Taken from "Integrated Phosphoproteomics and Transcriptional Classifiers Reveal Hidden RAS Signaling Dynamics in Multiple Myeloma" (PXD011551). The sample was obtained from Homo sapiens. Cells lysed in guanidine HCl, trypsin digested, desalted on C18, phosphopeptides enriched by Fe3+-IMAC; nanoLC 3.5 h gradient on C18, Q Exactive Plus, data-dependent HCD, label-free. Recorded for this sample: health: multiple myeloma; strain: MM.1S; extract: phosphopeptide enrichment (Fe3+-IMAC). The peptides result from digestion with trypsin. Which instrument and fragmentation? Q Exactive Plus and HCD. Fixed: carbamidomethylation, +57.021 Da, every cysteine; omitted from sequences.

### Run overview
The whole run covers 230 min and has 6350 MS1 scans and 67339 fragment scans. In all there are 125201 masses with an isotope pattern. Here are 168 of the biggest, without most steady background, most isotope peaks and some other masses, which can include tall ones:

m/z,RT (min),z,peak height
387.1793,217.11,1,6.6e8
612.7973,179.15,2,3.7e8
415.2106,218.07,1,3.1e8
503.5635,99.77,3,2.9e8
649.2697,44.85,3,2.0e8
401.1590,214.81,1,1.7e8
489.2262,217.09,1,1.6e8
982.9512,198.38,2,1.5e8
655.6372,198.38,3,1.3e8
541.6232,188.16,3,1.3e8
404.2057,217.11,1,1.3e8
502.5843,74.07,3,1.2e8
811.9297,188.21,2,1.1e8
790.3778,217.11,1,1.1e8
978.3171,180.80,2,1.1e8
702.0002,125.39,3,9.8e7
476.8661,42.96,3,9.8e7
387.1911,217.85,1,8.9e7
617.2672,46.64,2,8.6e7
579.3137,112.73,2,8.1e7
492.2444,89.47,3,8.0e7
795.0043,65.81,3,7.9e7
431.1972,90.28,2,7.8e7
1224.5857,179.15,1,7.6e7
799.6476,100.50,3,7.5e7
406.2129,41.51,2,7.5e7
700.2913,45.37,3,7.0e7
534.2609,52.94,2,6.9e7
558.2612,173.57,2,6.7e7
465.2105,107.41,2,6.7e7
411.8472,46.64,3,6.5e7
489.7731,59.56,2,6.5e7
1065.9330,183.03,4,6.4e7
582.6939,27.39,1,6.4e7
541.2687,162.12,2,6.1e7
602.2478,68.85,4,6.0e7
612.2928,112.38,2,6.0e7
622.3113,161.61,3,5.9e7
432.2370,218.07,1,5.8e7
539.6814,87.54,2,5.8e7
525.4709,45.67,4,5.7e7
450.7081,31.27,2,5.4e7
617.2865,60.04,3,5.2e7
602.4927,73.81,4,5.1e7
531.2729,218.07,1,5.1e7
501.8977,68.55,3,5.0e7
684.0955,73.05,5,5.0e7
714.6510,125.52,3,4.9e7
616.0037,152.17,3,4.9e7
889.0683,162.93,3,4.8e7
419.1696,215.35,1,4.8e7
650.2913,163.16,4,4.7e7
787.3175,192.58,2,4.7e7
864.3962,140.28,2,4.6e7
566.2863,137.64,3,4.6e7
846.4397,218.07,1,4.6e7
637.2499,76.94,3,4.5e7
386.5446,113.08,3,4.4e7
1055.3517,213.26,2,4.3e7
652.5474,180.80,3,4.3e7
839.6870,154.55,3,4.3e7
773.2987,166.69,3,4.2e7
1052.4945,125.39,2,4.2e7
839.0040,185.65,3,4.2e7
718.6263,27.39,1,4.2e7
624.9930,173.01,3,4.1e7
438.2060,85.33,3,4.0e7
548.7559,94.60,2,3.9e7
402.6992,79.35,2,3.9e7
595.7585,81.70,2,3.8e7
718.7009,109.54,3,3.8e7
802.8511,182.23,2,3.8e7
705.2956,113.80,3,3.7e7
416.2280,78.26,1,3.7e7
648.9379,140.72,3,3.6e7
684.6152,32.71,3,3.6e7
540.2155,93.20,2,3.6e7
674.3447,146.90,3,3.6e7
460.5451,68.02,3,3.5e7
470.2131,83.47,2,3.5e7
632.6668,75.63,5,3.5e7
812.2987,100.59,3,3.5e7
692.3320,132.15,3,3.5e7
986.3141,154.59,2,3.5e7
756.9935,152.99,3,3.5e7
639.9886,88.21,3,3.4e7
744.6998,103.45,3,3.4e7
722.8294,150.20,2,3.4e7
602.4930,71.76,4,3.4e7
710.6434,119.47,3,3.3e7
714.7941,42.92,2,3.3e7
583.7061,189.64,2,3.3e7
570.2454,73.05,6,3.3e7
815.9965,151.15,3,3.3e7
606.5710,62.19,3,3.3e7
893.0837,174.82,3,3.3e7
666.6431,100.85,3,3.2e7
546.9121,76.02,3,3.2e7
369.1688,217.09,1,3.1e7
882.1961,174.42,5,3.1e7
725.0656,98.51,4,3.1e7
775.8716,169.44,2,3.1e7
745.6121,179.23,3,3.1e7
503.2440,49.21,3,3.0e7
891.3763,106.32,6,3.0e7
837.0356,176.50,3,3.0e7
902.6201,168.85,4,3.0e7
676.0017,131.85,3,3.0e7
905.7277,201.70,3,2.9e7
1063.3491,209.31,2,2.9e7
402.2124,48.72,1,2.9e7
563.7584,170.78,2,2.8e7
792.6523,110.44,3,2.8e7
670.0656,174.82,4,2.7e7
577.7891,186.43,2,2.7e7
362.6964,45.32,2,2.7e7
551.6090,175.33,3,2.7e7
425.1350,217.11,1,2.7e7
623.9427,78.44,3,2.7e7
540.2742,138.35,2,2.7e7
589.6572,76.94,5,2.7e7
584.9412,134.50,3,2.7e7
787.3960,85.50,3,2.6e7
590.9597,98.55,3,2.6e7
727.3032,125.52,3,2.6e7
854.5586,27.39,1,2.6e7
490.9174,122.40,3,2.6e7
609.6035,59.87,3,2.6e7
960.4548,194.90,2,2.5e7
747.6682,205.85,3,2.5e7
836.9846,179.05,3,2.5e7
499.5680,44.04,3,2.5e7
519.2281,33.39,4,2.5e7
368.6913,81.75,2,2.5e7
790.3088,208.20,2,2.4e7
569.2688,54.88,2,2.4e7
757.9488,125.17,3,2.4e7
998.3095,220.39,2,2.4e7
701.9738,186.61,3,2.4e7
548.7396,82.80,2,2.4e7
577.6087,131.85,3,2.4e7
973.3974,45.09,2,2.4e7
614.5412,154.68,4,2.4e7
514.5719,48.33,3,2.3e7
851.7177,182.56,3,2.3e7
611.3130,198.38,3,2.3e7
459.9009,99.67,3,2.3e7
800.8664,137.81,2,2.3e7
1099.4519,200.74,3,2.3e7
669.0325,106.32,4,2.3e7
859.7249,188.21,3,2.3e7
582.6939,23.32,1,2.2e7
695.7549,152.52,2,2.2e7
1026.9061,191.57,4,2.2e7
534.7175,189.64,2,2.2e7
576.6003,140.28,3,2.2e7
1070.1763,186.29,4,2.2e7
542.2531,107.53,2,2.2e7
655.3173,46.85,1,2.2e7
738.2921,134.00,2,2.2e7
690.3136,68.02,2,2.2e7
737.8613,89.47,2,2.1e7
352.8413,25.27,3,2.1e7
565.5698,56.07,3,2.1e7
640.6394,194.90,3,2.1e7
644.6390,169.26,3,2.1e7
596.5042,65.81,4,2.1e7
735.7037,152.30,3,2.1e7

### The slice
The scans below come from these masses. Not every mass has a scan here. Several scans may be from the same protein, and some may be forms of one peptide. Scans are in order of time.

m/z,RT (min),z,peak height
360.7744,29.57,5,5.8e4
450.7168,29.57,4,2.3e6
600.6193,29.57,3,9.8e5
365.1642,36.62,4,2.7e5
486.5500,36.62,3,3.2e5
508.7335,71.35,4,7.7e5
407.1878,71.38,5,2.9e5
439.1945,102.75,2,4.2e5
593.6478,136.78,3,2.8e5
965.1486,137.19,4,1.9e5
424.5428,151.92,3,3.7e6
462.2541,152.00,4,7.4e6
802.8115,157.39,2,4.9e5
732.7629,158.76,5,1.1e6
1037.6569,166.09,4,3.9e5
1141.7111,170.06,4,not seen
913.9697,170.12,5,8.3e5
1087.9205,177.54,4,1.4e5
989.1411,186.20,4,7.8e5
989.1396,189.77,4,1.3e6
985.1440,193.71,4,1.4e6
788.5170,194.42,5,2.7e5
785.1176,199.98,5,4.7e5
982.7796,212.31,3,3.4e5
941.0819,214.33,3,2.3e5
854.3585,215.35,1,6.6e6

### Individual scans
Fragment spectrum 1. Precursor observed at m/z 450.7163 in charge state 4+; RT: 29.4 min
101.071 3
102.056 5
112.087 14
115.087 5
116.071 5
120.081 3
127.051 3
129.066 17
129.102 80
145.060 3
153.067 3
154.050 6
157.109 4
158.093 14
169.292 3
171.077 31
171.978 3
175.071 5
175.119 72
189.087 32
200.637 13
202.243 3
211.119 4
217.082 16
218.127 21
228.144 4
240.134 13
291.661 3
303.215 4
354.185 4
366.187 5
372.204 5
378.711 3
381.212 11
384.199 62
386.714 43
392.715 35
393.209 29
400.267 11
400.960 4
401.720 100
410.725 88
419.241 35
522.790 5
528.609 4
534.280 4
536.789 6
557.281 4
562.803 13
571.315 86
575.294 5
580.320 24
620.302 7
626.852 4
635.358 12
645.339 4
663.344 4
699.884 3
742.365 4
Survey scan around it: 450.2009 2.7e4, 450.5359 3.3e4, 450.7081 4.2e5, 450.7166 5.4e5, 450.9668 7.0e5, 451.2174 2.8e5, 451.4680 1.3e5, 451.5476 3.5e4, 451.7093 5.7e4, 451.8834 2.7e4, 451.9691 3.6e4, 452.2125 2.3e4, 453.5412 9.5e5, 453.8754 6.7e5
Assignments:
y1+ +R: 175.119
y2+ +K: 303.215
y3+ +P: 400.267
y3++: 200.637
y10++: 620.302
b2+ +TD: 217.082
y1-H2O+: 157.109
y1-NH3+: 158.093
y9-H3PO4++: 522.790
y10-H3PO4++: 571.315
y11-H3PO4++: 635.358
y12-H3PO4++: 699.884
a2+: 189.087
Q immonium: 101.071
E immonium: 102.056
R-NH3 immonium: 112.087
F immonium: 120.081
Putative peptide: TDSEKPFRGSQS[Phospho]PKR [0.75]; alternatively TDSEKPFRGS[Phospho]QSPKR [0.20]
Protein: Thyroid hormone receptor-associated protein 3 (THRAP3, Q9Y2W1)

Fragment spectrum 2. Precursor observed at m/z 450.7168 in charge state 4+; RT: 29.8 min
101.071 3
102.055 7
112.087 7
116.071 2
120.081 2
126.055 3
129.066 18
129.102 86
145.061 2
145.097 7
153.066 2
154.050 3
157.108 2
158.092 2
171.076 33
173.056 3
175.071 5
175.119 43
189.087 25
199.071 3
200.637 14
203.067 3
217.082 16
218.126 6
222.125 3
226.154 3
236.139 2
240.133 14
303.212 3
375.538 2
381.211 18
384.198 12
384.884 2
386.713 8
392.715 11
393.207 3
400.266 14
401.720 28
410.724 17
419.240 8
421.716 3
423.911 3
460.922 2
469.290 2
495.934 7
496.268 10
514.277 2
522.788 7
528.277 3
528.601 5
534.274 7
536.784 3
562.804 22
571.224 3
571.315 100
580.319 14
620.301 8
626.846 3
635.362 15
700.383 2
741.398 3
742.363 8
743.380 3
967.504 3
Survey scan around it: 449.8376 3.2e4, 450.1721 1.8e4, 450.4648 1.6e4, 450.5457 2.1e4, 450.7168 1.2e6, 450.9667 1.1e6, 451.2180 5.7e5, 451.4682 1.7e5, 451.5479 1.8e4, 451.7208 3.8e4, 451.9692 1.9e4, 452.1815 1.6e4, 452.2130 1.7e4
Assignments:
y1+ +R: 175.119
y2+ +K: 303.212
y3+ +P: 400.266
y3++: 200.637
y10++: 620.301
y13+++ +SEK: 528.601
b2+ +TD: 217.082
y1-H2O+: 157.108
y1-NH3+: 158.092
y4-H3PO4+: 469.290
y7-H3PO4+: 741.398
y9-H3PO4++: 522.788
y10-H3PO4++: 571.315
y11-H3PO4++: 635.362
b2-H2O+: 199.071
a2+: 189.087
Q immonium: 101.071
E immonium: 102.055
R-NH3 immonium: 112.087
F immonium: 120.081
Putative peptide: TDSEKPFRGSQS[Phospho]PKR [0.90]; alternatively TDSEKPFRGS[Phospho]QSPKR [0.05]
Protein: Thyroid hormone receptor-associated protein 3 (THRAP3, Q9Y2W1)

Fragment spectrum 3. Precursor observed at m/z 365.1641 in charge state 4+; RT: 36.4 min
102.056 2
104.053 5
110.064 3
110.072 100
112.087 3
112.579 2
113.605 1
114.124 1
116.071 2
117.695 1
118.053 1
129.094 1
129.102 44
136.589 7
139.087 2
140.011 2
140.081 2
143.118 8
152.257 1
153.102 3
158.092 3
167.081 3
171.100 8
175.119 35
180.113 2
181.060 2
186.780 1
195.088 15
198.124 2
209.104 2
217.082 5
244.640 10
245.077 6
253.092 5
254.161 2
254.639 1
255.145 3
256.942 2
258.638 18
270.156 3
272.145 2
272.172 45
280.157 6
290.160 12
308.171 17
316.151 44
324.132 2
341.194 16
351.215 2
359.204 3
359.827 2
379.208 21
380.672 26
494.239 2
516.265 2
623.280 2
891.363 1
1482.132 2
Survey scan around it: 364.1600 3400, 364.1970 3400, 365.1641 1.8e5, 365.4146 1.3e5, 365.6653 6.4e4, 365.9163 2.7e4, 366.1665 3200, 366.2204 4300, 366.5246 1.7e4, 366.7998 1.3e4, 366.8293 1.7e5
Assignments:
y1+ +R: 175.119
y2+ +P: 272.172
y2++: 136.589
b2+ +HG: 195.088
b3+ +L: 308.171
b4+ +A: 379.208
b5+ +H: 516.265
b5++: 258.638
b6++ +D: 316.151
b7++ +E: 380.672
y1-NH3+: 158.092
y2-H2O+: 254.161
y2-NH3+: 255.145
y3-H3PO4+: 341.194
y3-H3PO4++: 171.100
y10-H2O++: 623.280
b3-H2O+: 290.160
a4+: 351.215
internal-AH: 209.104
internal-DE-CO: 217.082
internal-DE: 245.077
internal-HD: 253.092
internal-AHD: 324.132
E immonium: 102.056
M immonium: 104.053
H immonium: 110.072
R-NH3 immonium: 112.087
Putative peptide: HGLAHDEMKS[Phospho]PR [0.99]
Protein: Thyroid hormone receptor-associated protein 3 (THRAP3, Q9Y2W1)

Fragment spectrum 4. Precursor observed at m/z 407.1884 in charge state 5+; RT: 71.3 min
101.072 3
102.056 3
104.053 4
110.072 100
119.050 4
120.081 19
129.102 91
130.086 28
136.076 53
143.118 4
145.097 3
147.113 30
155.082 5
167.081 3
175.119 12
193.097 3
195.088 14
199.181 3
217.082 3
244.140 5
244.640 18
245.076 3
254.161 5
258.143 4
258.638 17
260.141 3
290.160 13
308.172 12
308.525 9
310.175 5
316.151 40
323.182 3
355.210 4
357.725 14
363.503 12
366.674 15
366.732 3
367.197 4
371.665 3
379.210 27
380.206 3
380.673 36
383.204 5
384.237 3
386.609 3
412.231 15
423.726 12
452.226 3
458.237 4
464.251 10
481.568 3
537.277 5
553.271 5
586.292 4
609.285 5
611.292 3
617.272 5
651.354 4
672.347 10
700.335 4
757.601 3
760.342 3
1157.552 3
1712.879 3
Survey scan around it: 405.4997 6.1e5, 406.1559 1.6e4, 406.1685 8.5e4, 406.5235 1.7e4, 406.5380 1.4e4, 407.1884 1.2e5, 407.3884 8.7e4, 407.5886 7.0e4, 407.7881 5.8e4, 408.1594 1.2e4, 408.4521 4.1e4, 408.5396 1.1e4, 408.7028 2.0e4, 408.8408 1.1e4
Compared with scan 3, the neutral mass is about 574.28 Da heavier. The peaks in common include scan 3's b2+, b3+, b4+, b5++, b6++ and b7++. Moved by the same mass, divided by the ion's charge: scan 3's y2++ to 423.726 (y7++ here).
Assignments:
y1+ +K: 147.113
y2+ +Y: 310.175
y3+ +G: 367.197
y4+ +P: 464.251
y7++ +PRE: 423.726
b2+ +HG: 195.088
b3+ +L: 308.172
b4+ +A: 379.210
b5++ +H: 258.638
b6++ +D: 316.151
b7+ +E: 760.342
b7++: 380.673
y1-H2O+: 129.102
y1-NH3+: 130.086
y8-H3PO4++: 458.237
b3-H2O+: 290.160
b7-H2O++: 371.665
internal-PG: 155.082
internal-DE-CO: 217.082
internal-DE: 245.076
internal-PR: 254.161
internal-MK: 260.141
internal-PRE: 383.204
internal-PREPG: 537.277
E immonium: 102.056
M immonium: 104.053
H immonium: 110.072
Y immonium: 136.076
Putative peptide: HGLAHDEMKS[Phospho]PREPGYK [0.99]
Protein: Thyroid hormone receptor-associated protein 3 (THRAP3, Q9Y2W1)

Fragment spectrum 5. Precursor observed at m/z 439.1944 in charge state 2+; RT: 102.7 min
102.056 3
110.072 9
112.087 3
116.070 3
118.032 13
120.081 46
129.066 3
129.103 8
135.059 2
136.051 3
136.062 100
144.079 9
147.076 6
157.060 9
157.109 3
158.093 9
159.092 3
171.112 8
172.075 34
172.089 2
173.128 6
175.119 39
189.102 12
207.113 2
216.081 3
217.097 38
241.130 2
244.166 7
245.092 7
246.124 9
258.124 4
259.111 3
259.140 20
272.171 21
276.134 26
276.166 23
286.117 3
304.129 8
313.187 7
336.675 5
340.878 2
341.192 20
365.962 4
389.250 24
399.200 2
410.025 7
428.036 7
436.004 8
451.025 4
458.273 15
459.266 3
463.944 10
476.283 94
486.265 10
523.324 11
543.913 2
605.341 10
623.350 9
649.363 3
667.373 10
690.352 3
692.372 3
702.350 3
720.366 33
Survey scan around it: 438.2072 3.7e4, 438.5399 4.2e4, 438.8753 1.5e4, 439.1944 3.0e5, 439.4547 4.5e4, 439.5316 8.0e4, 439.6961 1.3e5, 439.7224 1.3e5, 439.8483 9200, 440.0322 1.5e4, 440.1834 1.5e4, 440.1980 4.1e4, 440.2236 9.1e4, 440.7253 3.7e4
Assignments:
y1+ +R: 175.119
y2+ +T: 276.166
y3+ +I: 389.250
y4+ +S: 476.283
y5+ +F: 623.350
y1-H2O+: 157.109
y1-NH3+: 158.093
y2-NH3+: 259.140
y4-H2O+: 458.273
y5-H2O+: 605.341
y6-H3PO4+: 692.372
b2-H3PO4+: 157.060
b3-H3PO4+: 304.129
R-NH3 immonium: 112.087
F immonium: 120.081
Putative peptide: SS[Phospho]FSITR [0.80]; alternatively S[Phospho]SFSITR [0.15]
Protein: Thyroid hormone receptor-associated protein 3 (THRAP3, Q9Y2W1)

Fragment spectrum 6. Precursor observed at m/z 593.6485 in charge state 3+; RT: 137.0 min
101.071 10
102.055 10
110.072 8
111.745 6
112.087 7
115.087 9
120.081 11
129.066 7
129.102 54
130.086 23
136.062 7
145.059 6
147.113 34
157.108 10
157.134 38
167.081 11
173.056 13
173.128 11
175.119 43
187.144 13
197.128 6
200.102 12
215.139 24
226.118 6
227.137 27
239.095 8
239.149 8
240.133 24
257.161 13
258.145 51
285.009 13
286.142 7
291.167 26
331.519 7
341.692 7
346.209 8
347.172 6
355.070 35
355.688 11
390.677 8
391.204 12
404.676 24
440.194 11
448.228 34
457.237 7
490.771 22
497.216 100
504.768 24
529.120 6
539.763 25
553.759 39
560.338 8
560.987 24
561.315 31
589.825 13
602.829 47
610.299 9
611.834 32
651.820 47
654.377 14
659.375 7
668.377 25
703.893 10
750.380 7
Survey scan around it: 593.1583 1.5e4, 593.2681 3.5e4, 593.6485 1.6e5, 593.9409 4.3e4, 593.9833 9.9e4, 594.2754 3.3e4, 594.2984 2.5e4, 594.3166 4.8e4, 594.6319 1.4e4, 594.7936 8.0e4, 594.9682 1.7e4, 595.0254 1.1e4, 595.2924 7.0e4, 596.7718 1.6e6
Assignments:
y1+ +K: 147.113
y3+ +AQ: 346.209
y5+ +TL: 560.338
b2++ +RR: 157.108
b6++: 404.676
b7++ +A: 440.194
b8++ +N: 497.216
b9++ +L: 553.759
b10++ +L: 610.299
y1-H2O+: 129.102
y1-NH3+: 130.086
y2-H2O+: 257.161
y2-NH3+: 258.145
b4-H3PO4++: 227.137
b5-H3PO4++: 291.167
b6-H3PO4++: 355.688
b7-H3PO4++: 391.204
b8-H3PO4++: 448.228
b9-H3PO4++: 504.768
b10-H3PO4++: 561.315
b11-H3PO4++: 611.834
b11-H2O++: 651.820
b12-H3PO4++: 668.377
b13-H3PO4++: 703.893
parent-H3PO4+++: 560.987
internal-LT-CO: 187.144
internal-LT-H2O: 197.128
internal-AQ: 200.102
internal-LT: 215.139
Q immonium: 101.071
E immonium: 102.055
R-NH3 immonium: 112.087
Putative peptide: RRAS[Phospho]QEANLLTLAQK [0.99]
Protein: Mitotic deacetylase-associated SANT domain protein (MIDEAS, Q6PJG2)

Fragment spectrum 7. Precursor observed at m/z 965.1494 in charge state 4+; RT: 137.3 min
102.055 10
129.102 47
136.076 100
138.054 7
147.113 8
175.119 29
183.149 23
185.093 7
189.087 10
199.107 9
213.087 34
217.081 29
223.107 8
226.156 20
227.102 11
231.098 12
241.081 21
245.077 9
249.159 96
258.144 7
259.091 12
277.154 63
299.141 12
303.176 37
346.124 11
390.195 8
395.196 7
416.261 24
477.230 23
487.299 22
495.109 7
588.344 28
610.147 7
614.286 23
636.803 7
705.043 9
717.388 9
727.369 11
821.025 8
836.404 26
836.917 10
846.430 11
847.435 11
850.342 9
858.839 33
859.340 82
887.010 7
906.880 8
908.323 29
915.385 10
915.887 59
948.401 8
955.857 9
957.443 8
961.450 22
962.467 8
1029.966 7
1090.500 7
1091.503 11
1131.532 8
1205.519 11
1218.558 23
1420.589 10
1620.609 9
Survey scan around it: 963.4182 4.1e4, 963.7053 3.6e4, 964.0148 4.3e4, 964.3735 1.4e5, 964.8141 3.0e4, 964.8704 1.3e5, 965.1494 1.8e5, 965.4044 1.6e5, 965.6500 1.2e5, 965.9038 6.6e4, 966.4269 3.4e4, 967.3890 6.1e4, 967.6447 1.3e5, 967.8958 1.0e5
Assignments:
y1+ +K: 147.113
y3+ +NE: 390.195
y4+ +S: 477.230
y5+ +H: 614.286
y6+ +L: 727.369
y10+: 1131.532
y11+ +S: 1218.558
y15++: 836.404
y18++ +EEE: 1029.966
b2+ +IY: 277.154
y1-H2O+: 129.102
y2-H2O+: 258.144
y5-NH3++: 299.141
a2+: 249.159
E immonium: 102.055
Y immonium: 136.076
Putative peptide: IYYS[Phospho]EETSSDQGNEDEEEPKEVSSSTELHSNEK isolated at M+1 [0.25]; alternatively IYYSEETS[Phospho]SDQGNEDEEEPKEVSSSTELHSNEK isolated at M+1 [0.20]; alternatively IYY[Phospho]SEETSSDQGNEDEEEPKEVSSSTELHSNEK isolated at M+1 [0.15]; alternatively IYYSEETSS[Phospho]DQGNEDEEEPKEVSSSTELHSNEK isolated at M+1 [0.15]
Protein: 1-phosphatidylinositol 4,5-bisphosphate phosphodiesterase gamma-1 (PLCG1, P19174), if the peptide is right

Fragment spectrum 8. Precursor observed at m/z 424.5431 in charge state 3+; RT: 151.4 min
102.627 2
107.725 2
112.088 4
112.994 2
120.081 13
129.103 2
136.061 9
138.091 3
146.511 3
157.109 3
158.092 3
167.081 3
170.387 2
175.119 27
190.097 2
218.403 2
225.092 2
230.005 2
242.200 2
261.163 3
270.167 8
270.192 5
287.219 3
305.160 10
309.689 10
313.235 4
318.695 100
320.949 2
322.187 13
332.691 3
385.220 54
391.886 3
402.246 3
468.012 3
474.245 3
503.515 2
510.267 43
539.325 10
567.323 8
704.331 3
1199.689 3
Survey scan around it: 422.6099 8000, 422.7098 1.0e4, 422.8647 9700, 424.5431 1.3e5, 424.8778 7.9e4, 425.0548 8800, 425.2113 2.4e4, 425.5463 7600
Assignments:
y1+ +R: 175.119
y2+ +F: 322.187
y4+ +ST: 510.267
b2+ +RI: 270.192
b3+ +D: 385.220
y1-H2O+: 157.109
y1-NH3+: 158.092
y2-NH3+: 305.160
b5-H3PO4+: 567.323
b6-H3PO4++: 332.691
a2+: 242.200
parent-H3PO4+++: 391.886
R-NH3 immonium: 112.088
F immonium: 120.081
Putative peptide: RIDIS[Phospho]PSTFR [0.99]
Protein: Thyroid hormone receptor-associated protein 3 (THRAP3, Q9Y2W1)

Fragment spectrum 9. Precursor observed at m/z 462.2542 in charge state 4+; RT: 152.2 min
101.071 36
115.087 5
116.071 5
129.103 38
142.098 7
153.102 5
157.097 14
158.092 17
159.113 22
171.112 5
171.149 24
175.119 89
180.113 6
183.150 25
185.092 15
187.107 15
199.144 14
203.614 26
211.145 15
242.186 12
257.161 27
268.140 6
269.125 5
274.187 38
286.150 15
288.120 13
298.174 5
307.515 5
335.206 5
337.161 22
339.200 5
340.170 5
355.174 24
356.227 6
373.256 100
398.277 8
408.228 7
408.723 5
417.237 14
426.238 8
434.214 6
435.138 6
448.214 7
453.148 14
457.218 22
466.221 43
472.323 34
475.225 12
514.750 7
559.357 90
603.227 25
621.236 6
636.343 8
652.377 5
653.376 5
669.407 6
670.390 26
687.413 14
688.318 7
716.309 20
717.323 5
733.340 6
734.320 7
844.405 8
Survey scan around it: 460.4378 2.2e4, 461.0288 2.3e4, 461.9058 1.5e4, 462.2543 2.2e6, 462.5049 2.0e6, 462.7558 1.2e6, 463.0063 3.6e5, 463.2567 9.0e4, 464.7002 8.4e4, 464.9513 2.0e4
Assignments:
y1+ +R: 175.119
y2+ +V: 274.187
y3+ +V: 373.256
y4+ +V: 472.323
y5+ +S: 559.357
y6+ +Q: 687.413
b2+ +ER: 286.150
b3+ +S[Phospho]: 453.148
b5+ +PA: 621.236
b6+ +L: 734.320
b8++ +KS: 475.225
y1-NH3+: 158.092
y2-NH3+: 257.161
y3-NH3+: 356.227
y6-H2O+: 669.407
y6-NH3+: 670.390
y6-H2O++: 335.206
b2-H2O+: 268.140
b2-NH3+: 269.125
b3-H3PO4+: 355.174
b3-H2O+: 435.138
b5-H2O+: 603.227
b6-H3PO4+: 636.343
b6-H2O+: 716.309
b7-H2O+: 844.405
b8-H3PO4++: 426.238
b8-H2O++: 466.221
b9-H2O++: 514.750
internal-SP-CO: 157.097
internal-SV-CO: 159.113
internal-VV-CO: 171.149
internal-PL-CO: 183.150
internal-SP: 185.092
internal-SV: 187.107
internal-VV: 199.144
internal-PL: 211.145
internal-LK: 242.186
internal-SPL: 298.174
internal-PLQ: 339.200
Q immonium: 101.071
Putative peptide: ERS[Phospho]PALKSPLQSVVVR [0.99]
Protein: Thyroid hormone receptor-associated protein 3 (THRAP3, Q9Y2W1)

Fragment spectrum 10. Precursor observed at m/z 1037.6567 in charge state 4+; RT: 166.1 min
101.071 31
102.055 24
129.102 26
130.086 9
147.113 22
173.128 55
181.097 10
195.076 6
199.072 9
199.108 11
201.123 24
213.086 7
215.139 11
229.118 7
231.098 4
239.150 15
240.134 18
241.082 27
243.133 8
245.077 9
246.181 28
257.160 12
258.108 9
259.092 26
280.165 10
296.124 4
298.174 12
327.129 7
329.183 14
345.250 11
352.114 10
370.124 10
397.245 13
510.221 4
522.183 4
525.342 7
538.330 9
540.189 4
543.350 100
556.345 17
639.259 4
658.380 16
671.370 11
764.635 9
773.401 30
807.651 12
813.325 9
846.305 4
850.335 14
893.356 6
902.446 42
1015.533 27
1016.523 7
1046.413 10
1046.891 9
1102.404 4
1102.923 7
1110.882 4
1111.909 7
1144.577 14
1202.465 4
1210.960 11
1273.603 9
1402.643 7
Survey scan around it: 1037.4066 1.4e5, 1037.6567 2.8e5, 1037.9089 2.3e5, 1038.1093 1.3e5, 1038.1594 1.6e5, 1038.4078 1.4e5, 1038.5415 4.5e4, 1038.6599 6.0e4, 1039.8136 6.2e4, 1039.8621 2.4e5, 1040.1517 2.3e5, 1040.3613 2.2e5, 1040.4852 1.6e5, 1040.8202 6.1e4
Assignments: no ion series assigned
Putative peptide: no confident match

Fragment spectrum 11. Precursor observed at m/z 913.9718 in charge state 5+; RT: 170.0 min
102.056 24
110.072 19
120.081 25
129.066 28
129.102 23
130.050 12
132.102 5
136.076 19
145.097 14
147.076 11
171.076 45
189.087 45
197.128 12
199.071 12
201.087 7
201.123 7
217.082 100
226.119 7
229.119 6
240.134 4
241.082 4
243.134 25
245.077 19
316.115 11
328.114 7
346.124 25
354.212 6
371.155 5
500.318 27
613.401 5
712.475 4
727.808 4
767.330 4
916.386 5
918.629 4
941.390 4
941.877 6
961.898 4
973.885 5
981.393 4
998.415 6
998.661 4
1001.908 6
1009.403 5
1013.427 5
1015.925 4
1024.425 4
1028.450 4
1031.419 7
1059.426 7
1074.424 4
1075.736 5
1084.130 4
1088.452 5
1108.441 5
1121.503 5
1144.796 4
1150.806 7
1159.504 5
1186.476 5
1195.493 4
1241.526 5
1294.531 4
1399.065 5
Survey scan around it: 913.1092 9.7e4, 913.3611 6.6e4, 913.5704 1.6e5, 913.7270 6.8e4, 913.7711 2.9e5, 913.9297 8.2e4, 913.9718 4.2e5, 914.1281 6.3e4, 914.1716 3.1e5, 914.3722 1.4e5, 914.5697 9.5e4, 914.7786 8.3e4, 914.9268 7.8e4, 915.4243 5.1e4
Assignments:
y1+ +I: 132.102
b2+ +TD: 217.082
b3+ +E: 346.124
b10+: 1074.424
b19++: 1088.452
y2-H2O+: 243.134
y13-H3PO4++: 727.808
b2-H2O+: 199.071
b3-H2O+: 328.114
a2+: 189.087
internal-EA: 201.087
internal-VE-CO: 201.123
internal-VE: 229.119
internal-DE: 245.077
internal-DEA: 316.115
E immonium: 102.056
H immonium: 110.072
F immonium: 120.081
Y immonium: 136.076
Putative peptide: TDEADAEERGPEENYSRPEAPNEFYDGDHDNDKES[Phospho]DVEI isolated at M+2 [0.40]; alternatively TDEADAEERGPEENYSRPEAPN[Deamidated]EFYDGDHDNDKES[Phospho]DVEI isolated at M+1 [0.10]; alternatively TDEADAEERGPEEN[Deamidated]YSRPEAPNEFYDGDHDNDKES[Phospho]DVEI isolated at M+1 [0.05]
Protein: Histone deacetylase 3 (HDAC3, O15379), if the peptide is right

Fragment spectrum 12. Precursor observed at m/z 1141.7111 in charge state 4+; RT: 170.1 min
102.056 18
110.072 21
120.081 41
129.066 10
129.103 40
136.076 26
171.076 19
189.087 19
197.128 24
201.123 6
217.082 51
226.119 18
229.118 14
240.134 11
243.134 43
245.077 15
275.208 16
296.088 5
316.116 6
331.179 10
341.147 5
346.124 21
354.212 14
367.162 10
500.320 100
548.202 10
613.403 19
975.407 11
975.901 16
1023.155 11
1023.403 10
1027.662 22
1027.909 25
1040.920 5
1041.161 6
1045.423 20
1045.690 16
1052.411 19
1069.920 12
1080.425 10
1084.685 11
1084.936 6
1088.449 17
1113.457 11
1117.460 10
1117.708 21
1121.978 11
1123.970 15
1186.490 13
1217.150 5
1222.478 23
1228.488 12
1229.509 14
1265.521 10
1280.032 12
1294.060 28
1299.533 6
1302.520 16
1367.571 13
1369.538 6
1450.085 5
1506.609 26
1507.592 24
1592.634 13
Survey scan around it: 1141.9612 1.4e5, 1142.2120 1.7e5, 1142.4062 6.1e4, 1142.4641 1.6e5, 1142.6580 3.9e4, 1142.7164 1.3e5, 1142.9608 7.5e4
Assignments:
b2+ +TD: 217.082
b3+ +E: 346.124
b17++: 975.407
b19++ +PE: 1088.449
b20++ +A: 1123.970
b22++ +PN: 1229.509
b23++ +E: 1294.060
b24++ +F: 1367.571
b26++ +YD: 1506.609
b28++ +GD: 1592.634
b32+++: 1222.478
y2-H2O+: 243.134
a2+: 189.087
E immonium: 102.056
H immonium: 110.072
F immonium: 120.081
Y immonium: 136.076
b17++ isotope: 975.901
Putative peptide: TDEADAEERGPEENYSRPEAPNEFYDGDHDNDKES[Phospho]DVEI [0.85]; alternatively TDEADAEERGPEENYSRPEAPNEFY[Phospho]DGDHDNDKESDVEI [0.05]
Protein: Histone deacetylase 3 (HDAC3, O15379)

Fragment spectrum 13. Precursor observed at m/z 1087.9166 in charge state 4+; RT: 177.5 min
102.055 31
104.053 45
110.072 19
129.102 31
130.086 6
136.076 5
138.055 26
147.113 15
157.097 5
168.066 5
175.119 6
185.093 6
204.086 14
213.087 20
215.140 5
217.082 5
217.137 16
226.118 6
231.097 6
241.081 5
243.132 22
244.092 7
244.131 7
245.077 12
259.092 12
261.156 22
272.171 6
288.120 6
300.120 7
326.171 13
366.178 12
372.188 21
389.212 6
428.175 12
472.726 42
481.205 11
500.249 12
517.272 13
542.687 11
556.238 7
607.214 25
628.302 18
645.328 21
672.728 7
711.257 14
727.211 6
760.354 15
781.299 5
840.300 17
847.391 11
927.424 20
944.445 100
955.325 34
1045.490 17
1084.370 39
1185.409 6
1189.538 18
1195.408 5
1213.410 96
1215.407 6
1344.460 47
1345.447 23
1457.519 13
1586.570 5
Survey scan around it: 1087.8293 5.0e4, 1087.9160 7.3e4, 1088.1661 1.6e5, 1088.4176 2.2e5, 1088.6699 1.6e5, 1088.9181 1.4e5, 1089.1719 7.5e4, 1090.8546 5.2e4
Assignments:
y1+ +K: 147.113
y2+ +N: 261.156
y3+ +Q: 389.212
y4+ +Q: 517.272
y5+ +Q: 645.328
y6+ +D: 760.354
y7+ +S: 847.391
y8+ +P: 944.445
y8++: 472.726
y9+ +T: 1045.490
y11+ +GS: 1189.538
b3+ +DLH: 366.178
b4+ +D: 481.205
b6+ +DD: 711.257
b7+ +E: 840.300
b8+ +D: 955.325
b9+ +E: 1084.370
b9++: 542.687
b10+ +E: 1213.410
b10++: 607.214
b11+ +M: 1344.460
b11++: 672.728
b12+ +L: 1457.519
b13+ +E: 1586.570
y1-H2O+: 129.102
y1-NH3+: 130.086
y2-NH3+: 244.131
y3-NH3+: 372.188
y4-NH3+: 500.249
y5-NH3+: 628.302
y8-NH3+: 927.424
b10-H2O+: 1195.408
a10+: 1185.409
internal-PS-CO: 157.097
internal-PS: 185.093
internal-ET-H2O: 213.087
internal-LE-CO: 215.140
internal-ES: 217.082
internal-ET: 231.097
internal-EE-H2O: 241.081
internal-LE: 243.132
internal-DQ: 244.092
internal-DE: 245.077
internal-EE: 259.092
internal-TAD: 288.120
internal-PSD: 300.120
internal-PSDQ: 428.175
internal-PSDQQ: 556.238
E immonium: 102.055
M immonium: 104.053
H immonium: 110.072
Putative peptide: DLHDDDEDEEMLETADGES[Phospho]MNTEESNQGSTPSDQQQNK [0.35]; alternatively DLHDDDEDEEMLETADGESMNTEES[Phospho]NQGSTPSDQQQNK [0.30]; alternatively DLHDDDEDEEMLET[Phospho]ADGESMNTEESNQGSTPSDQQQNK [0.15]; alternatively DLHDDDEDEEMLETADGESMNT[Phospho]EESNQGSTPSDQQQNK [0.15]
Protein: Protein phosphatase inhibitor 2 (PPP1R2, P41236) (or a close relative)

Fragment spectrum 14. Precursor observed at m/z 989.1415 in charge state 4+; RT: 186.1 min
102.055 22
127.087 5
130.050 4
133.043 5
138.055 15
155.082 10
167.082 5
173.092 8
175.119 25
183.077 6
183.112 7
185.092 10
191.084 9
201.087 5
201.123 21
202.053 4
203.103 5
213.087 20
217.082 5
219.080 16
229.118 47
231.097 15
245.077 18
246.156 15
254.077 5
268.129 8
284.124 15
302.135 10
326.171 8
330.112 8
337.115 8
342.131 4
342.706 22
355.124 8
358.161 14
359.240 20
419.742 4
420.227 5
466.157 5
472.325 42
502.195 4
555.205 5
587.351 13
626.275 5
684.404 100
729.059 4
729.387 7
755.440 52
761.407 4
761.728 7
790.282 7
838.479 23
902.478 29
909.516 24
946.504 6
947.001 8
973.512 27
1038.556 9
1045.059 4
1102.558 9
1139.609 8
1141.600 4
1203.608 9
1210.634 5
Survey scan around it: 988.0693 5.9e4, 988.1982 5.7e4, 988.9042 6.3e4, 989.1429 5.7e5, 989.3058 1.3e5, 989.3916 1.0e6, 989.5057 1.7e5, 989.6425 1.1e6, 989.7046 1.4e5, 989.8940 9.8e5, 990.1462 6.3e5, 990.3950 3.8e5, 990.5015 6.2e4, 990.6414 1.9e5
Assignments:
y1+ +R: 175.119
y2+ +A: 246.156
y3+ +L: 359.240
y4+ +I: 472.325
y5+ +D: 587.351
y6+ +P: 684.404
y6++: 342.706
y7+ +A: 755.440
y8+ +M[Oxidation]: 902.478
y9+ +A: 973.512
y10+ +E: 1102.558
y11+ +T: 1203.608
b2+ +ID: 229.118
b3+ +E: 358.161
y8-CH4SO+: 838.479
y9-CH4SO+: 909.516
y10-CH4SO+: 1038.556
y11-CH4SO+: 1139.609
a2+: 201.123
internal-AT-H2O: 155.082
internal-PS-H2O: 167.082
internal-AT: 173.092
internal-EA-H2O: 183.077
internal-PS: 185.092
internal-AM[Oxidation]-CO: 191.084
internal-EA: 201.087
internal-TE-CO: 203.103
internal-PD: 213.087
internal-DT: 217.082
internal-AM[Oxidation]: 219.080
internal-TE: 231.097
internal-DE: 245.077
internal-APD: 284.124
internal-TEA: 302.135
internal-PDI: 326.171
internal-DEP: 342.131
E immonium: 102.055
C(cam) immonium: 133.043
Putative peptide: IDEPST[Phospho]PYHSM[Oxidation]MGDDEDACSDTEATEAM[Oxidation]APDILAR [0.30]; alternatively IDEPSTPYHS[Phospho]M[Oxidation]MGDDEDACSDTEATEAM[Oxidation]APDILAR [0.20]; alternatively IDEPS[Phospho]TPYHSM[Oxidation]MGDDEDACSDTEATEAM[Oxidation]APDILAR [0.10]; alternatively IDEPSTPYHSM[Oxidation]MGDDEDACS[Phospho]DTEATEAM[Oxidation]APDILAR [0.10]
Protein: Protein phosphatase inhibitor 2 (PPP1R2, P41236), if the peptide is right

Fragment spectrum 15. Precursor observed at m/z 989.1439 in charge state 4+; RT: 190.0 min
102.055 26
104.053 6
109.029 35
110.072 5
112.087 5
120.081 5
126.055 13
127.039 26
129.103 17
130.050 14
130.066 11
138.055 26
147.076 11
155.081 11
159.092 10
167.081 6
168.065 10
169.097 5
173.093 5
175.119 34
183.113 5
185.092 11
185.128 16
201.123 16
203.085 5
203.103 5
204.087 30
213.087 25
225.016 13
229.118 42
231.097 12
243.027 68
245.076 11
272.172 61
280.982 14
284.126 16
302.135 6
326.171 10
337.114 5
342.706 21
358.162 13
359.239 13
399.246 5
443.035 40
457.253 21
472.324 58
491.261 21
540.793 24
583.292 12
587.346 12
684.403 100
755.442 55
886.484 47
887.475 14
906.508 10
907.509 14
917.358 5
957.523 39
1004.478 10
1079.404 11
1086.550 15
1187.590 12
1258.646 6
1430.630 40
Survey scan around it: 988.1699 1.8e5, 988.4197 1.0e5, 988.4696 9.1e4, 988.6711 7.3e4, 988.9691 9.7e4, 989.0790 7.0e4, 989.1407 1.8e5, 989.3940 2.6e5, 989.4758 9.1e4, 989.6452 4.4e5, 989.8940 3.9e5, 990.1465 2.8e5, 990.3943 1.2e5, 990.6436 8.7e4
Assignments:
y1+ +R: 175.119
y3+ +LA: 359.239
y4+ +I: 472.324
y5+ +D: 587.346
y6+ +P: 684.403
y6++: 342.706
y7+ +A: 755.442
y8+ +M: 886.484
y9+ +A: 957.523
y10+ +E: 1086.550
y12+ +AT: 1258.646
b2+ +ID: 229.118
b3+ +E: 358.162
a2+: 201.123
internal-APD: 284.126
internal-TEA: 302.135
internal-PDI: 326.171
E immonium: 102.055
M immonium: 104.053
H immonium: 110.072
R-NH3 immonium: 112.087
Putative peptide: IDEPST[Phospho]PYHSM[Oxidation]M[Oxidation]GDDEDACSDTEATEAMAPDILAR [0.40]; alternatively IDEPS[Phospho]TPYHSM[Oxidation]M[Oxidation]GDDEDACSDTEATEAMAPDILAR [0.15]; alternatively IDEPSTPYHS[Phospho]M[Oxidation]M[Oxidation]GDDEDACSDTEATEAMAPDILAR [0.15]; alternatively IDEPSTPYHSM[Oxidation]M[Oxidation]GDDEDACS[Phospho]DTEATEAMAPDILAR [0.05]
Protein: Protein phosphatase inhibitor 2 (PPP1R2, P41236)

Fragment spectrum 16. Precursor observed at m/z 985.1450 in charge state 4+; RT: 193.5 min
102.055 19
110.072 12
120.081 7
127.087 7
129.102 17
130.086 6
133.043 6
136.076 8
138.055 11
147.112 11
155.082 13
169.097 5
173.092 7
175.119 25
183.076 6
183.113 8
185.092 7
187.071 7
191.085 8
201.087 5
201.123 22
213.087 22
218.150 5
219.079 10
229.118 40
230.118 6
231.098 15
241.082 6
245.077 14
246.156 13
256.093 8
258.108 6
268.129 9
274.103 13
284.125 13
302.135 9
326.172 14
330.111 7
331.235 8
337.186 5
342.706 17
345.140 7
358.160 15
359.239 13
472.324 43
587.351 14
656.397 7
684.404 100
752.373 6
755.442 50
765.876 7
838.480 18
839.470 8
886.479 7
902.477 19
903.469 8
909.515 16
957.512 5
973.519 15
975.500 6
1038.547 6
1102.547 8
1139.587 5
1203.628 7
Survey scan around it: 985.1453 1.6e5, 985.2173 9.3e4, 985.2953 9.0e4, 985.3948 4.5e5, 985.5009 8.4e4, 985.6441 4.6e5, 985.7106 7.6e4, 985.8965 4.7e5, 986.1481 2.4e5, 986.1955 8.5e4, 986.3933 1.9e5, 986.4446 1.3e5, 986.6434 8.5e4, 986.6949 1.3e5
Assignments:
y1+ +R: 175.119
y2+ +A: 246.156
y3+ +L: 359.239
y4+ +I: 472.324
y5+ +D: 587.351
y6+ +P: 684.404
y6++: 342.706
y7+ +A: 755.442
y8+ +M[Oxidation]: 902.477
y9+ +A: 973.519
y10+ +E: 1102.547
b2+ +ID: 229.118
b3+ +E: 358.160
y8-CH4SO+: 838.480
y9-CH4SO+: 909.515
a2+: 201.123
internal-AT-H2O: 155.082
internal-AP: 169.097
internal-AT: 173.092
internal-EA-H2O: 183.076
internal-PS: 185.092
internal-DA: 187.071
internal-SM-CO: 191.085
internal-EA: 201.087
internal-PD: 213.087
internal-SM: 219.079
internal-TE: 231.098
internal-DE: 245.077
internal-APD: 284.125
internal-TEA: 302.135
internal-PDI: 326.172
E immonium: 102.055
H immonium: 110.072
C(cam) immonium: 133.043
Y immonium: 136.076
Putative peptide: IDEPST[Phospho]PYHSMMGDDEDACSDTEATEAM[Oxidation]APDILAR [0.40]; alternatively IDEPSTPYHS[Phospho]MMGDDEDACSDTEATEAM[Oxidation]APDILAR [0.20]; alternatively IDEPS[Phospho]TPYHSMMGDDEDACSDTEATEAM[Oxidation]APDILAR [0.15]; alternatively IDEPSTPYHSMMGDDEDACS[Phospho]DTEATEAM[Oxidation]APDILAR [0.05]
Protein: Protein phosphatase inhibitor 2 (PPP1R2, P41236), if the peptide is right

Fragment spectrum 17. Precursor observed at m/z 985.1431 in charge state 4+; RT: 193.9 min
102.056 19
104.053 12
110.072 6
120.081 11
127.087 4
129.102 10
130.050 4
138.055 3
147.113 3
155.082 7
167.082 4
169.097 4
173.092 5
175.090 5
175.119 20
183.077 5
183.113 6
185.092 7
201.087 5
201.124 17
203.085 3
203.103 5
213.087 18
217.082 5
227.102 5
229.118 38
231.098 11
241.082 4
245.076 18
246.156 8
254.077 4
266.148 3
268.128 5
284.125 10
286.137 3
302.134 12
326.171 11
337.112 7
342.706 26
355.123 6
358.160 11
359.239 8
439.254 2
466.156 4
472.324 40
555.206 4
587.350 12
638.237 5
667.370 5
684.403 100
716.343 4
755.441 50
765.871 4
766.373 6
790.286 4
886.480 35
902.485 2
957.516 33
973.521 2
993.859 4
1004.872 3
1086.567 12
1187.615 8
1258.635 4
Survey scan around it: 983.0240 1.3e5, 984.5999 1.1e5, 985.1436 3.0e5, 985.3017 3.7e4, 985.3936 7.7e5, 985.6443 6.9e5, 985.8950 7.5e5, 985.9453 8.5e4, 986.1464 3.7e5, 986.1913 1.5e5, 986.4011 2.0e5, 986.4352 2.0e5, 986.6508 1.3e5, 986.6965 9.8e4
Assignments:
y1+ +R: 175.119
y2+ +A: 246.156
y3+ +L: 359.239
y4+ +I: 472.324
y5+ +D: 587.350
y6+ +P: 684.403
y6++: 342.706
y7+ +A: 755.441
y8+ +M: 886.480
y9+ +A: 957.516
y10+ +E: 1086.567
y11+ +T: 1187.615
y12+ +A: 1258.635
b2+ +ID: 229.118
b3+ +E: 358.160
y6-NH3+: 667.370
a2+: 201.124
internal-AT-H2O: 155.082
internal-PS-H2O: 167.082
internal-AP: 169.097
internal-AT: 173.092
internal-AM-CO: 175.090
internal-EA-H2O: 183.077
internal-PS: 185.092
internal-EA: 201.087
internal-AM: 203.085
internal-TE-CO: 203.103
internal-PD: 213.087
internal-DT: 217.082
internal-EP: 227.102
internal-TE: 231.098
internal-DE: 245.076
internal-APD: 284.125
internal-TEA: 302.134
internal-PDI: 326.171
internal-PDIL: 439.254
E immonium: 102.056
M immonium: 104.053
H immonium: 110.072
Putative peptide: IDEPST[Phospho]PYHSM[Oxidation]MGDDEDACSDTEATEAMAPDILAR [0.35]; alternatively IDEPS[Phospho]TPYHSM[Oxidation]MGDDEDACSDTEATEAMAPDILAR [0.20]; alternatively IDEPSTPYHS[Phospho]M[Oxidation]MGDDEDACSDTEATEAMAPDILAR [0.15]; alternatively IDEPSTPYHSM[Oxidation]MGDDEDACS[Phospho]DTEATEAMAPDILAR [0.10]
Protein: Protein phosphatase inhibitor 2 (PPP1R2, P41236), if the peptide is right

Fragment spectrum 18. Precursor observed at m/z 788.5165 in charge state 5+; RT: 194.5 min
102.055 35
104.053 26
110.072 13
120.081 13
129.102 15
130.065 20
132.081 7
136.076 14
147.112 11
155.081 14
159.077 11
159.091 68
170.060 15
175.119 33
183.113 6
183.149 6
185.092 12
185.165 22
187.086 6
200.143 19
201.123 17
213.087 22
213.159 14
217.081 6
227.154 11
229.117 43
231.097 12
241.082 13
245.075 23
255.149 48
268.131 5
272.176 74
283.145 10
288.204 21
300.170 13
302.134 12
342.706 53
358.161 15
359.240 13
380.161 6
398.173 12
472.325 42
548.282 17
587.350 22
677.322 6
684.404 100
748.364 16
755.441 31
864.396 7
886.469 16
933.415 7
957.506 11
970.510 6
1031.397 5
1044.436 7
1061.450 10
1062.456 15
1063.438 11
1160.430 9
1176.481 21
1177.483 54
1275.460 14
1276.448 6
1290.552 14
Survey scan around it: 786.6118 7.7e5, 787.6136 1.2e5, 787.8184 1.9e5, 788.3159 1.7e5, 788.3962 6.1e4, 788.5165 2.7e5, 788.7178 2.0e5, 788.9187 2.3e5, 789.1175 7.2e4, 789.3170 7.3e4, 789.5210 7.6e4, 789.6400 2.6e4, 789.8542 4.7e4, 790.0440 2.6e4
Assignments:
y1+ +R: 175.119
y3+ +LA: 359.240
y4+ +I: 472.325
y5+ +D: 587.350
y6+ +P: 684.404
y6++: 342.706
y7+ +A: 755.441
b2+ +ID: 229.117
b3+ +E: 358.161
a2+: 201.123
internal-TEA: 302.134
E immonium: 102.055
M immonium: 104.053
H immonium: 110.072
Y immonium: 136.076
Putative peptide: IDEPST[Phospho]PYHSM[Oxidation]MGDDEDACSDTEATEAMAPDILAR isolated at M+1 [0.35]; alternatively IDEPS[Phospho]TPYHSM[Oxidation]MGDDEDACSDTEATEAMAPDILAR isolated at M+1 [0.15]; alternatively IDEPSTPYHS[Phospho]M[Oxidation]MGDDEDACSDTEATEAMAPDILAR isolated at M+1 [0.15]; alternatively IDEPS[Phospho]TPYHSMM[Oxidation]GDDEDACSDTEATEAMAPDILAR isolated at M+1 [0.10]
Protein: Protein phosphatase inhibitor 2 (PPP1R2, P41236), if the peptide is right

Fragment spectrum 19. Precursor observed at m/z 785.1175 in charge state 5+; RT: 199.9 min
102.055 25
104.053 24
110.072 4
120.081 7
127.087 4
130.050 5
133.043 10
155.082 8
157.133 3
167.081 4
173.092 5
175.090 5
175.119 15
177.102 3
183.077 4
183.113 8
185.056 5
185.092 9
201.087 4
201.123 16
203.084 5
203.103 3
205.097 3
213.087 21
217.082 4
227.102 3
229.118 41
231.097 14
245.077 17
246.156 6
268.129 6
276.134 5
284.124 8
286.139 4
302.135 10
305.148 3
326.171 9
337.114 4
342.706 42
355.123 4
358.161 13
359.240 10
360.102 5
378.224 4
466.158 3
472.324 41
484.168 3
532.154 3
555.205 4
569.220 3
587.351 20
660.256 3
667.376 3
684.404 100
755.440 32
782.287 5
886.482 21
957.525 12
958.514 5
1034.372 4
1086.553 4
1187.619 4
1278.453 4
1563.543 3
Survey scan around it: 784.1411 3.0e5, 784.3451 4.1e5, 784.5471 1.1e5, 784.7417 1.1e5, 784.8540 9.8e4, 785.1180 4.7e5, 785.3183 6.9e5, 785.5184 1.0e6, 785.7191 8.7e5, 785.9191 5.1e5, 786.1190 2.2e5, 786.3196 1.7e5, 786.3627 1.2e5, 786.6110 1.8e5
Assignments:
y1+ +R: 175.119
y2+ +A: 246.156
y3+ +L: 359.240
y4+ +I: 472.324
y5+ +D: 587.351
y6+ +P: 684.404
y6++: 342.706
y7+ +A: 755.440
y7++: 378.224
y8+ +M: 886.482
y9+ +A: 957.525
y10+ +E: 1086.553
y11+ +T: 1187.619
b2+ +ID: 229.118
b3+ +E: 358.161
y6-NH3+: 667.376
a2+: 201.123
internal-AT-H2O: 155.082
internal-PS-H2O: 167.081
internal-AT: 173.092
internal-AM-CO: 175.090
internal-EA-H2O: 183.077
internal-PS: 185.092
internal-EA: 201.087
internal-AM: 203.084
internal-TE-CO: 203.103
internal-PD: 213.087
internal-DT: 217.082
internal-EP: 227.102
internal-TE: 231.097
internal-DE: 245.077
internal-APD: 284.124
internal-TEA: 302.135
internal-PDI: 326.171
internal-DDE: 360.102
E immonium: 102.055
M immonium: 104.053
H immonium: 110.072
C(cam) immonium: 133.043
Putative peptide: IDEPST[Phospho]PYHSMMGDDEDACSDTEATEAMAPDILAR [0.35]; alternatively IDEPSTPYHS[Phospho]MMGDDEDACSDTEATEAMAPDILAR [0.15]; alternatively IDEPS[Phospho]TPYHSMMGDDEDACSDTEATEAMAPDILAR [0.15]; alternatively IDEPSTPYHSMMGDDEDACS[Phospho]DTEATEAMAPDILAR [0.10]
Protein: Protein phosphatase inhibitor 2 (PPP1R2, P41236), if the peptide is right

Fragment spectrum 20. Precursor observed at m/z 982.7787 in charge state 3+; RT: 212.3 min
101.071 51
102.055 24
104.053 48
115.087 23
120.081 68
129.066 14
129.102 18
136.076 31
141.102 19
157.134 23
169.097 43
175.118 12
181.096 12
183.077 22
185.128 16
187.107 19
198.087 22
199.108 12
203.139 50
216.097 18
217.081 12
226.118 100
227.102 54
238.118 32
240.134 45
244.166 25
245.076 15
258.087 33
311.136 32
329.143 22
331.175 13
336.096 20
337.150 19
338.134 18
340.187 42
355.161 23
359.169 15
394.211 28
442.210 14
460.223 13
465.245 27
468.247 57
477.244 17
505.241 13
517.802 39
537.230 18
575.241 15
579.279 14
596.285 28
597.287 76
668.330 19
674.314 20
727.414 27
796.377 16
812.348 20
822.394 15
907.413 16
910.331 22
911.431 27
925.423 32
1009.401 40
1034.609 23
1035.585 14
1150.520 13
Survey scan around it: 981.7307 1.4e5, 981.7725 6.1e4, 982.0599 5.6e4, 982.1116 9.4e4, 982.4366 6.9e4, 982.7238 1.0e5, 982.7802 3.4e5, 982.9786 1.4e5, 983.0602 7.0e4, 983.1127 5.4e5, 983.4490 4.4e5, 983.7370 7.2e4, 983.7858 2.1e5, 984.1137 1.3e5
Assignments:
y2+ +LA: 203.139
b3+ +EAQ: 329.143
b6+ +PEL: 668.330
b7+ +Q: 796.377
b8+ +E: 925.423
b10+ +PQ: 1150.520
y2-H2O+: 185.128
b2-H2O+: 183.077
b3-H2O+: 311.136
b5-H2O+: 537.230
b8-H2O+: 907.413
a1+: 102.055
internal-GSA-H2O: 198.087
internal-GSA: 216.097
internal-APG: 226.118
internal-PAA: 240.134
internal-PGT[Phospho]: 336.096
internal-QPE-H2O: 337.150
internal-PEL: 340.187
internal-QPE: 355.161
internal-PGGF: 359.169
internal-PQPAA: 465.245
internal-PGGFSE: 575.241
internal-PELQE: 597.287
Q immonium: 101.071
M immonium: 104.053
F immonium: 120.081
Putative peptide: EAQPELQEPQPAAPGT[Phospho]PGGFSEVMGSALA [0.30]; alternatively EAQPELQEPQPAAPGTPGGFS[Phospho]EVMGSALA [0.20]; alternatively EAQPELQEPQPAAPGTPGGFSEVMGS[Phospho]ALA [0.10]
Protein: tRNA-dihydrouridine(16/17) synthase [NAD(P)(+)]-like (DUS1L, Q6P1R4), if the peptide is right

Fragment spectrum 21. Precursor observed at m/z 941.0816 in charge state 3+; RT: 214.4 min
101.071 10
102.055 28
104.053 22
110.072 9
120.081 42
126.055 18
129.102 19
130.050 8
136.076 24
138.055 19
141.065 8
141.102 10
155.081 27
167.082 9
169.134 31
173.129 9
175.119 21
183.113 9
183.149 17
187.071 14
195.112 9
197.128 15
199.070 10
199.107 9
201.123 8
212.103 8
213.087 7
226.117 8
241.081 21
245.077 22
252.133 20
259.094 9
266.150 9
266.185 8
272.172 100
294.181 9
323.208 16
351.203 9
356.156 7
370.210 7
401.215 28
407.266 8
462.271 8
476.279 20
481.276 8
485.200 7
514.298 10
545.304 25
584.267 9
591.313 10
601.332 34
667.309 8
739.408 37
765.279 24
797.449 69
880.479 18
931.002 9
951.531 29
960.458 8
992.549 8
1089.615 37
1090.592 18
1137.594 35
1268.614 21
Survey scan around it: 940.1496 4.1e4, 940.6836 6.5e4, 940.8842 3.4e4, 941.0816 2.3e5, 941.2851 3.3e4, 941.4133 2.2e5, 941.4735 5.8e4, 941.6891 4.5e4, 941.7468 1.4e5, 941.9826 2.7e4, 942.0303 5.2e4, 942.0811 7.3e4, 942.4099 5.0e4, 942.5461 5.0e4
Assignments:
y1+ +R: 175.119
y2+ +P: 272.172
y3+ +E: 401.215
y4+ +I: 514.298
y5+ +S: 601.332
y7+ +PV: 797.449
y8-H2O+: 960.458
y9-H3PO4+: 951.531
y11-H3PO4+: 1137.594
y18-H3PO4++: 931.002
b2-NH3+: 199.070
b4-H3PO4+: 356.156
b5-H3PO4+: 485.200
b6-H3PO4+: 584.267
b7-H3PO4+: 765.279
internal-PPV: 294.181
internal-PPVL: 407.266
E immonium: 102.055
M immonium: 104.053
Putative peptide: TNS[Phospho]AEVT[Phospho]PPVLSVMGEAT[Phospho]PVSIEPR [0.70]; alternatively T[Phospho]NSAEVT[Phospho]PPVLSVMGEAT[Phospho]PVSIEPR [0.20]; alternatively TNS[Phospho]AEVTPPVLS[Phospho]VMGEAT[Phospho]PVSIEPR [0.05]
Protein: Mitotic deacetylase-associated SANT domain protein (MIDEAS, Q6PJG2)

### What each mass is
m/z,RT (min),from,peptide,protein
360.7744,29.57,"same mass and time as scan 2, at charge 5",TDSEKPFRGSQS[Phospho]PKR (site uncertain),THRAP3
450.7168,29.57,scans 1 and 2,TDSEKPFRGSQS[Phospho]PKR (site uncertain),THRAP3
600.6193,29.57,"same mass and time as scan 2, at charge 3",TDSEKPFRGSQS[Phospho]PKR (site uncertain),THRAP3
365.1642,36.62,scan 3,HGLAHDEMKS[Phospho]PR,THRAP3
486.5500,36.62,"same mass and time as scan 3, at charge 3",HGLAHDEMKS[Phospho]PR,THRAP3
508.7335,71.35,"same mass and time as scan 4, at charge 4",HGLAHDEMKS[Phospho]PREPGYK,THRAP3
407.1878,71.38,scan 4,HGLAHDEMKS[Phospho]PREPGYK,THRAP3
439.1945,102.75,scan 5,SS[Phospho]FSITR (site uncertain),THRAP3
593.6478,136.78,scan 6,RRAS[Phospho]QEANLLTLAQK,MIDEAS
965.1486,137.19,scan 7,IYYS[Phospho]EETSSDQGNEDEEEPKEVSSSTELHSNEK isolated at M+1 (only a guess),"PLCG1, if the peptide is right"
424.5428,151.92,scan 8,RIDIS[Phospho]PSTFR,THRAP3
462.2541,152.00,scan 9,ERS[Phospho]PALKSPLQSVVVR,THRAP3
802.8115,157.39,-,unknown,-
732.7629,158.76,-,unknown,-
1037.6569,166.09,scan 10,unknown,-
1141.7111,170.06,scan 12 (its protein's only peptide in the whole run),TDEADAEERGPEENYSRPEAPNEFYDGDHDNDKES[Phospho]DVEI (site uncertain),HDAC3 (rests on one peptide)
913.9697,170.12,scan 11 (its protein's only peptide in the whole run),TDEADAEERGPEENYSRPEAPNEFYDGDHDNDKES[Phospho]DVEI isolated at M+2 (only a guess),"HDAC3, if the peptide is right (rests on one peptide)"
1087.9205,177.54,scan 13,DLHDDDEDEEMLETADGES[Phospho]MNTEESNQGSTPSDQQQNK (site uncertain),PPP1R2 (or a close relative)
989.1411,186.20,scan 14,IDEPST[Phospho]PYHSM[Oxidation]MGDDEDACSDTEATEAM[Oxidation]APDILAR (only a guess),"PPP1R2, if the peptide is right"
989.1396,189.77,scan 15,IDEPST[Phospho]PYHSM[Oxidation]M[Oxidation]GDDEDACSDTEATEAMAPDILAR (site uncertain),PPP1R2
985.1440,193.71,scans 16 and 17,IDEPST[Phospho]PYHSMMGDDEDACSDTEATEAM[Oxidation]APDILAR (only a guess),"PPP1R2, if the peptide is right"
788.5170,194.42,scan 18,IDEPST[Phospho]PYHSM[Oxidation]MGDDEDACSDTEATEAMAPDILAR isolated at M+1 (only a guess),"PPP1R2, if the peptide is right"
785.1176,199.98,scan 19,IDEPST[Phospho]PYHSMMGDDEDACSDTEATEAMAPDILAR (only a guess),"PPP1R2, if the peptide is right"
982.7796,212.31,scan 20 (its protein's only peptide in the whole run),EAQPELQEPQPAAPGT[Phospho]PGGFSEVMGSALA (only a guess),"DUS1L, if the peptide is right (rests on one peptide)"
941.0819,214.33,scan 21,TNS[Phospho]AEVT[Phospho]PPVLSVMGEAT[Phospho]PVSIEPR (site uncertain),MIDEAS
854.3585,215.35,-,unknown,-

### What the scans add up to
- Scans 1, 2, 3, 4, 5, 8 and 9: 6 peptides of Thyroid hormone receptor-associated protein 3 (THRAP3, Q9Y2W1). These scans cover residues 246-261, 397-411, 559-565, 678-687 and 689-705 of its 955 residues.
- Scans 6 and 21: 2 peptides of Mitotic deacetylase-associated SANT domain protein (MIDEAS, Q6PJG2). These scans cover residues 458-472 and 698-722 of its 1045 residues.
- Scans 13 and 15: 2 peptides of Protein phosphatase inhibitor 2 (PPP1R2, P41236). These scans cover residues 68-102 and 164-201 of its 205 residues. 1 of the peptides could also come from a close relative. Scans 14, 16, 17, 18 and 19 may belong here too.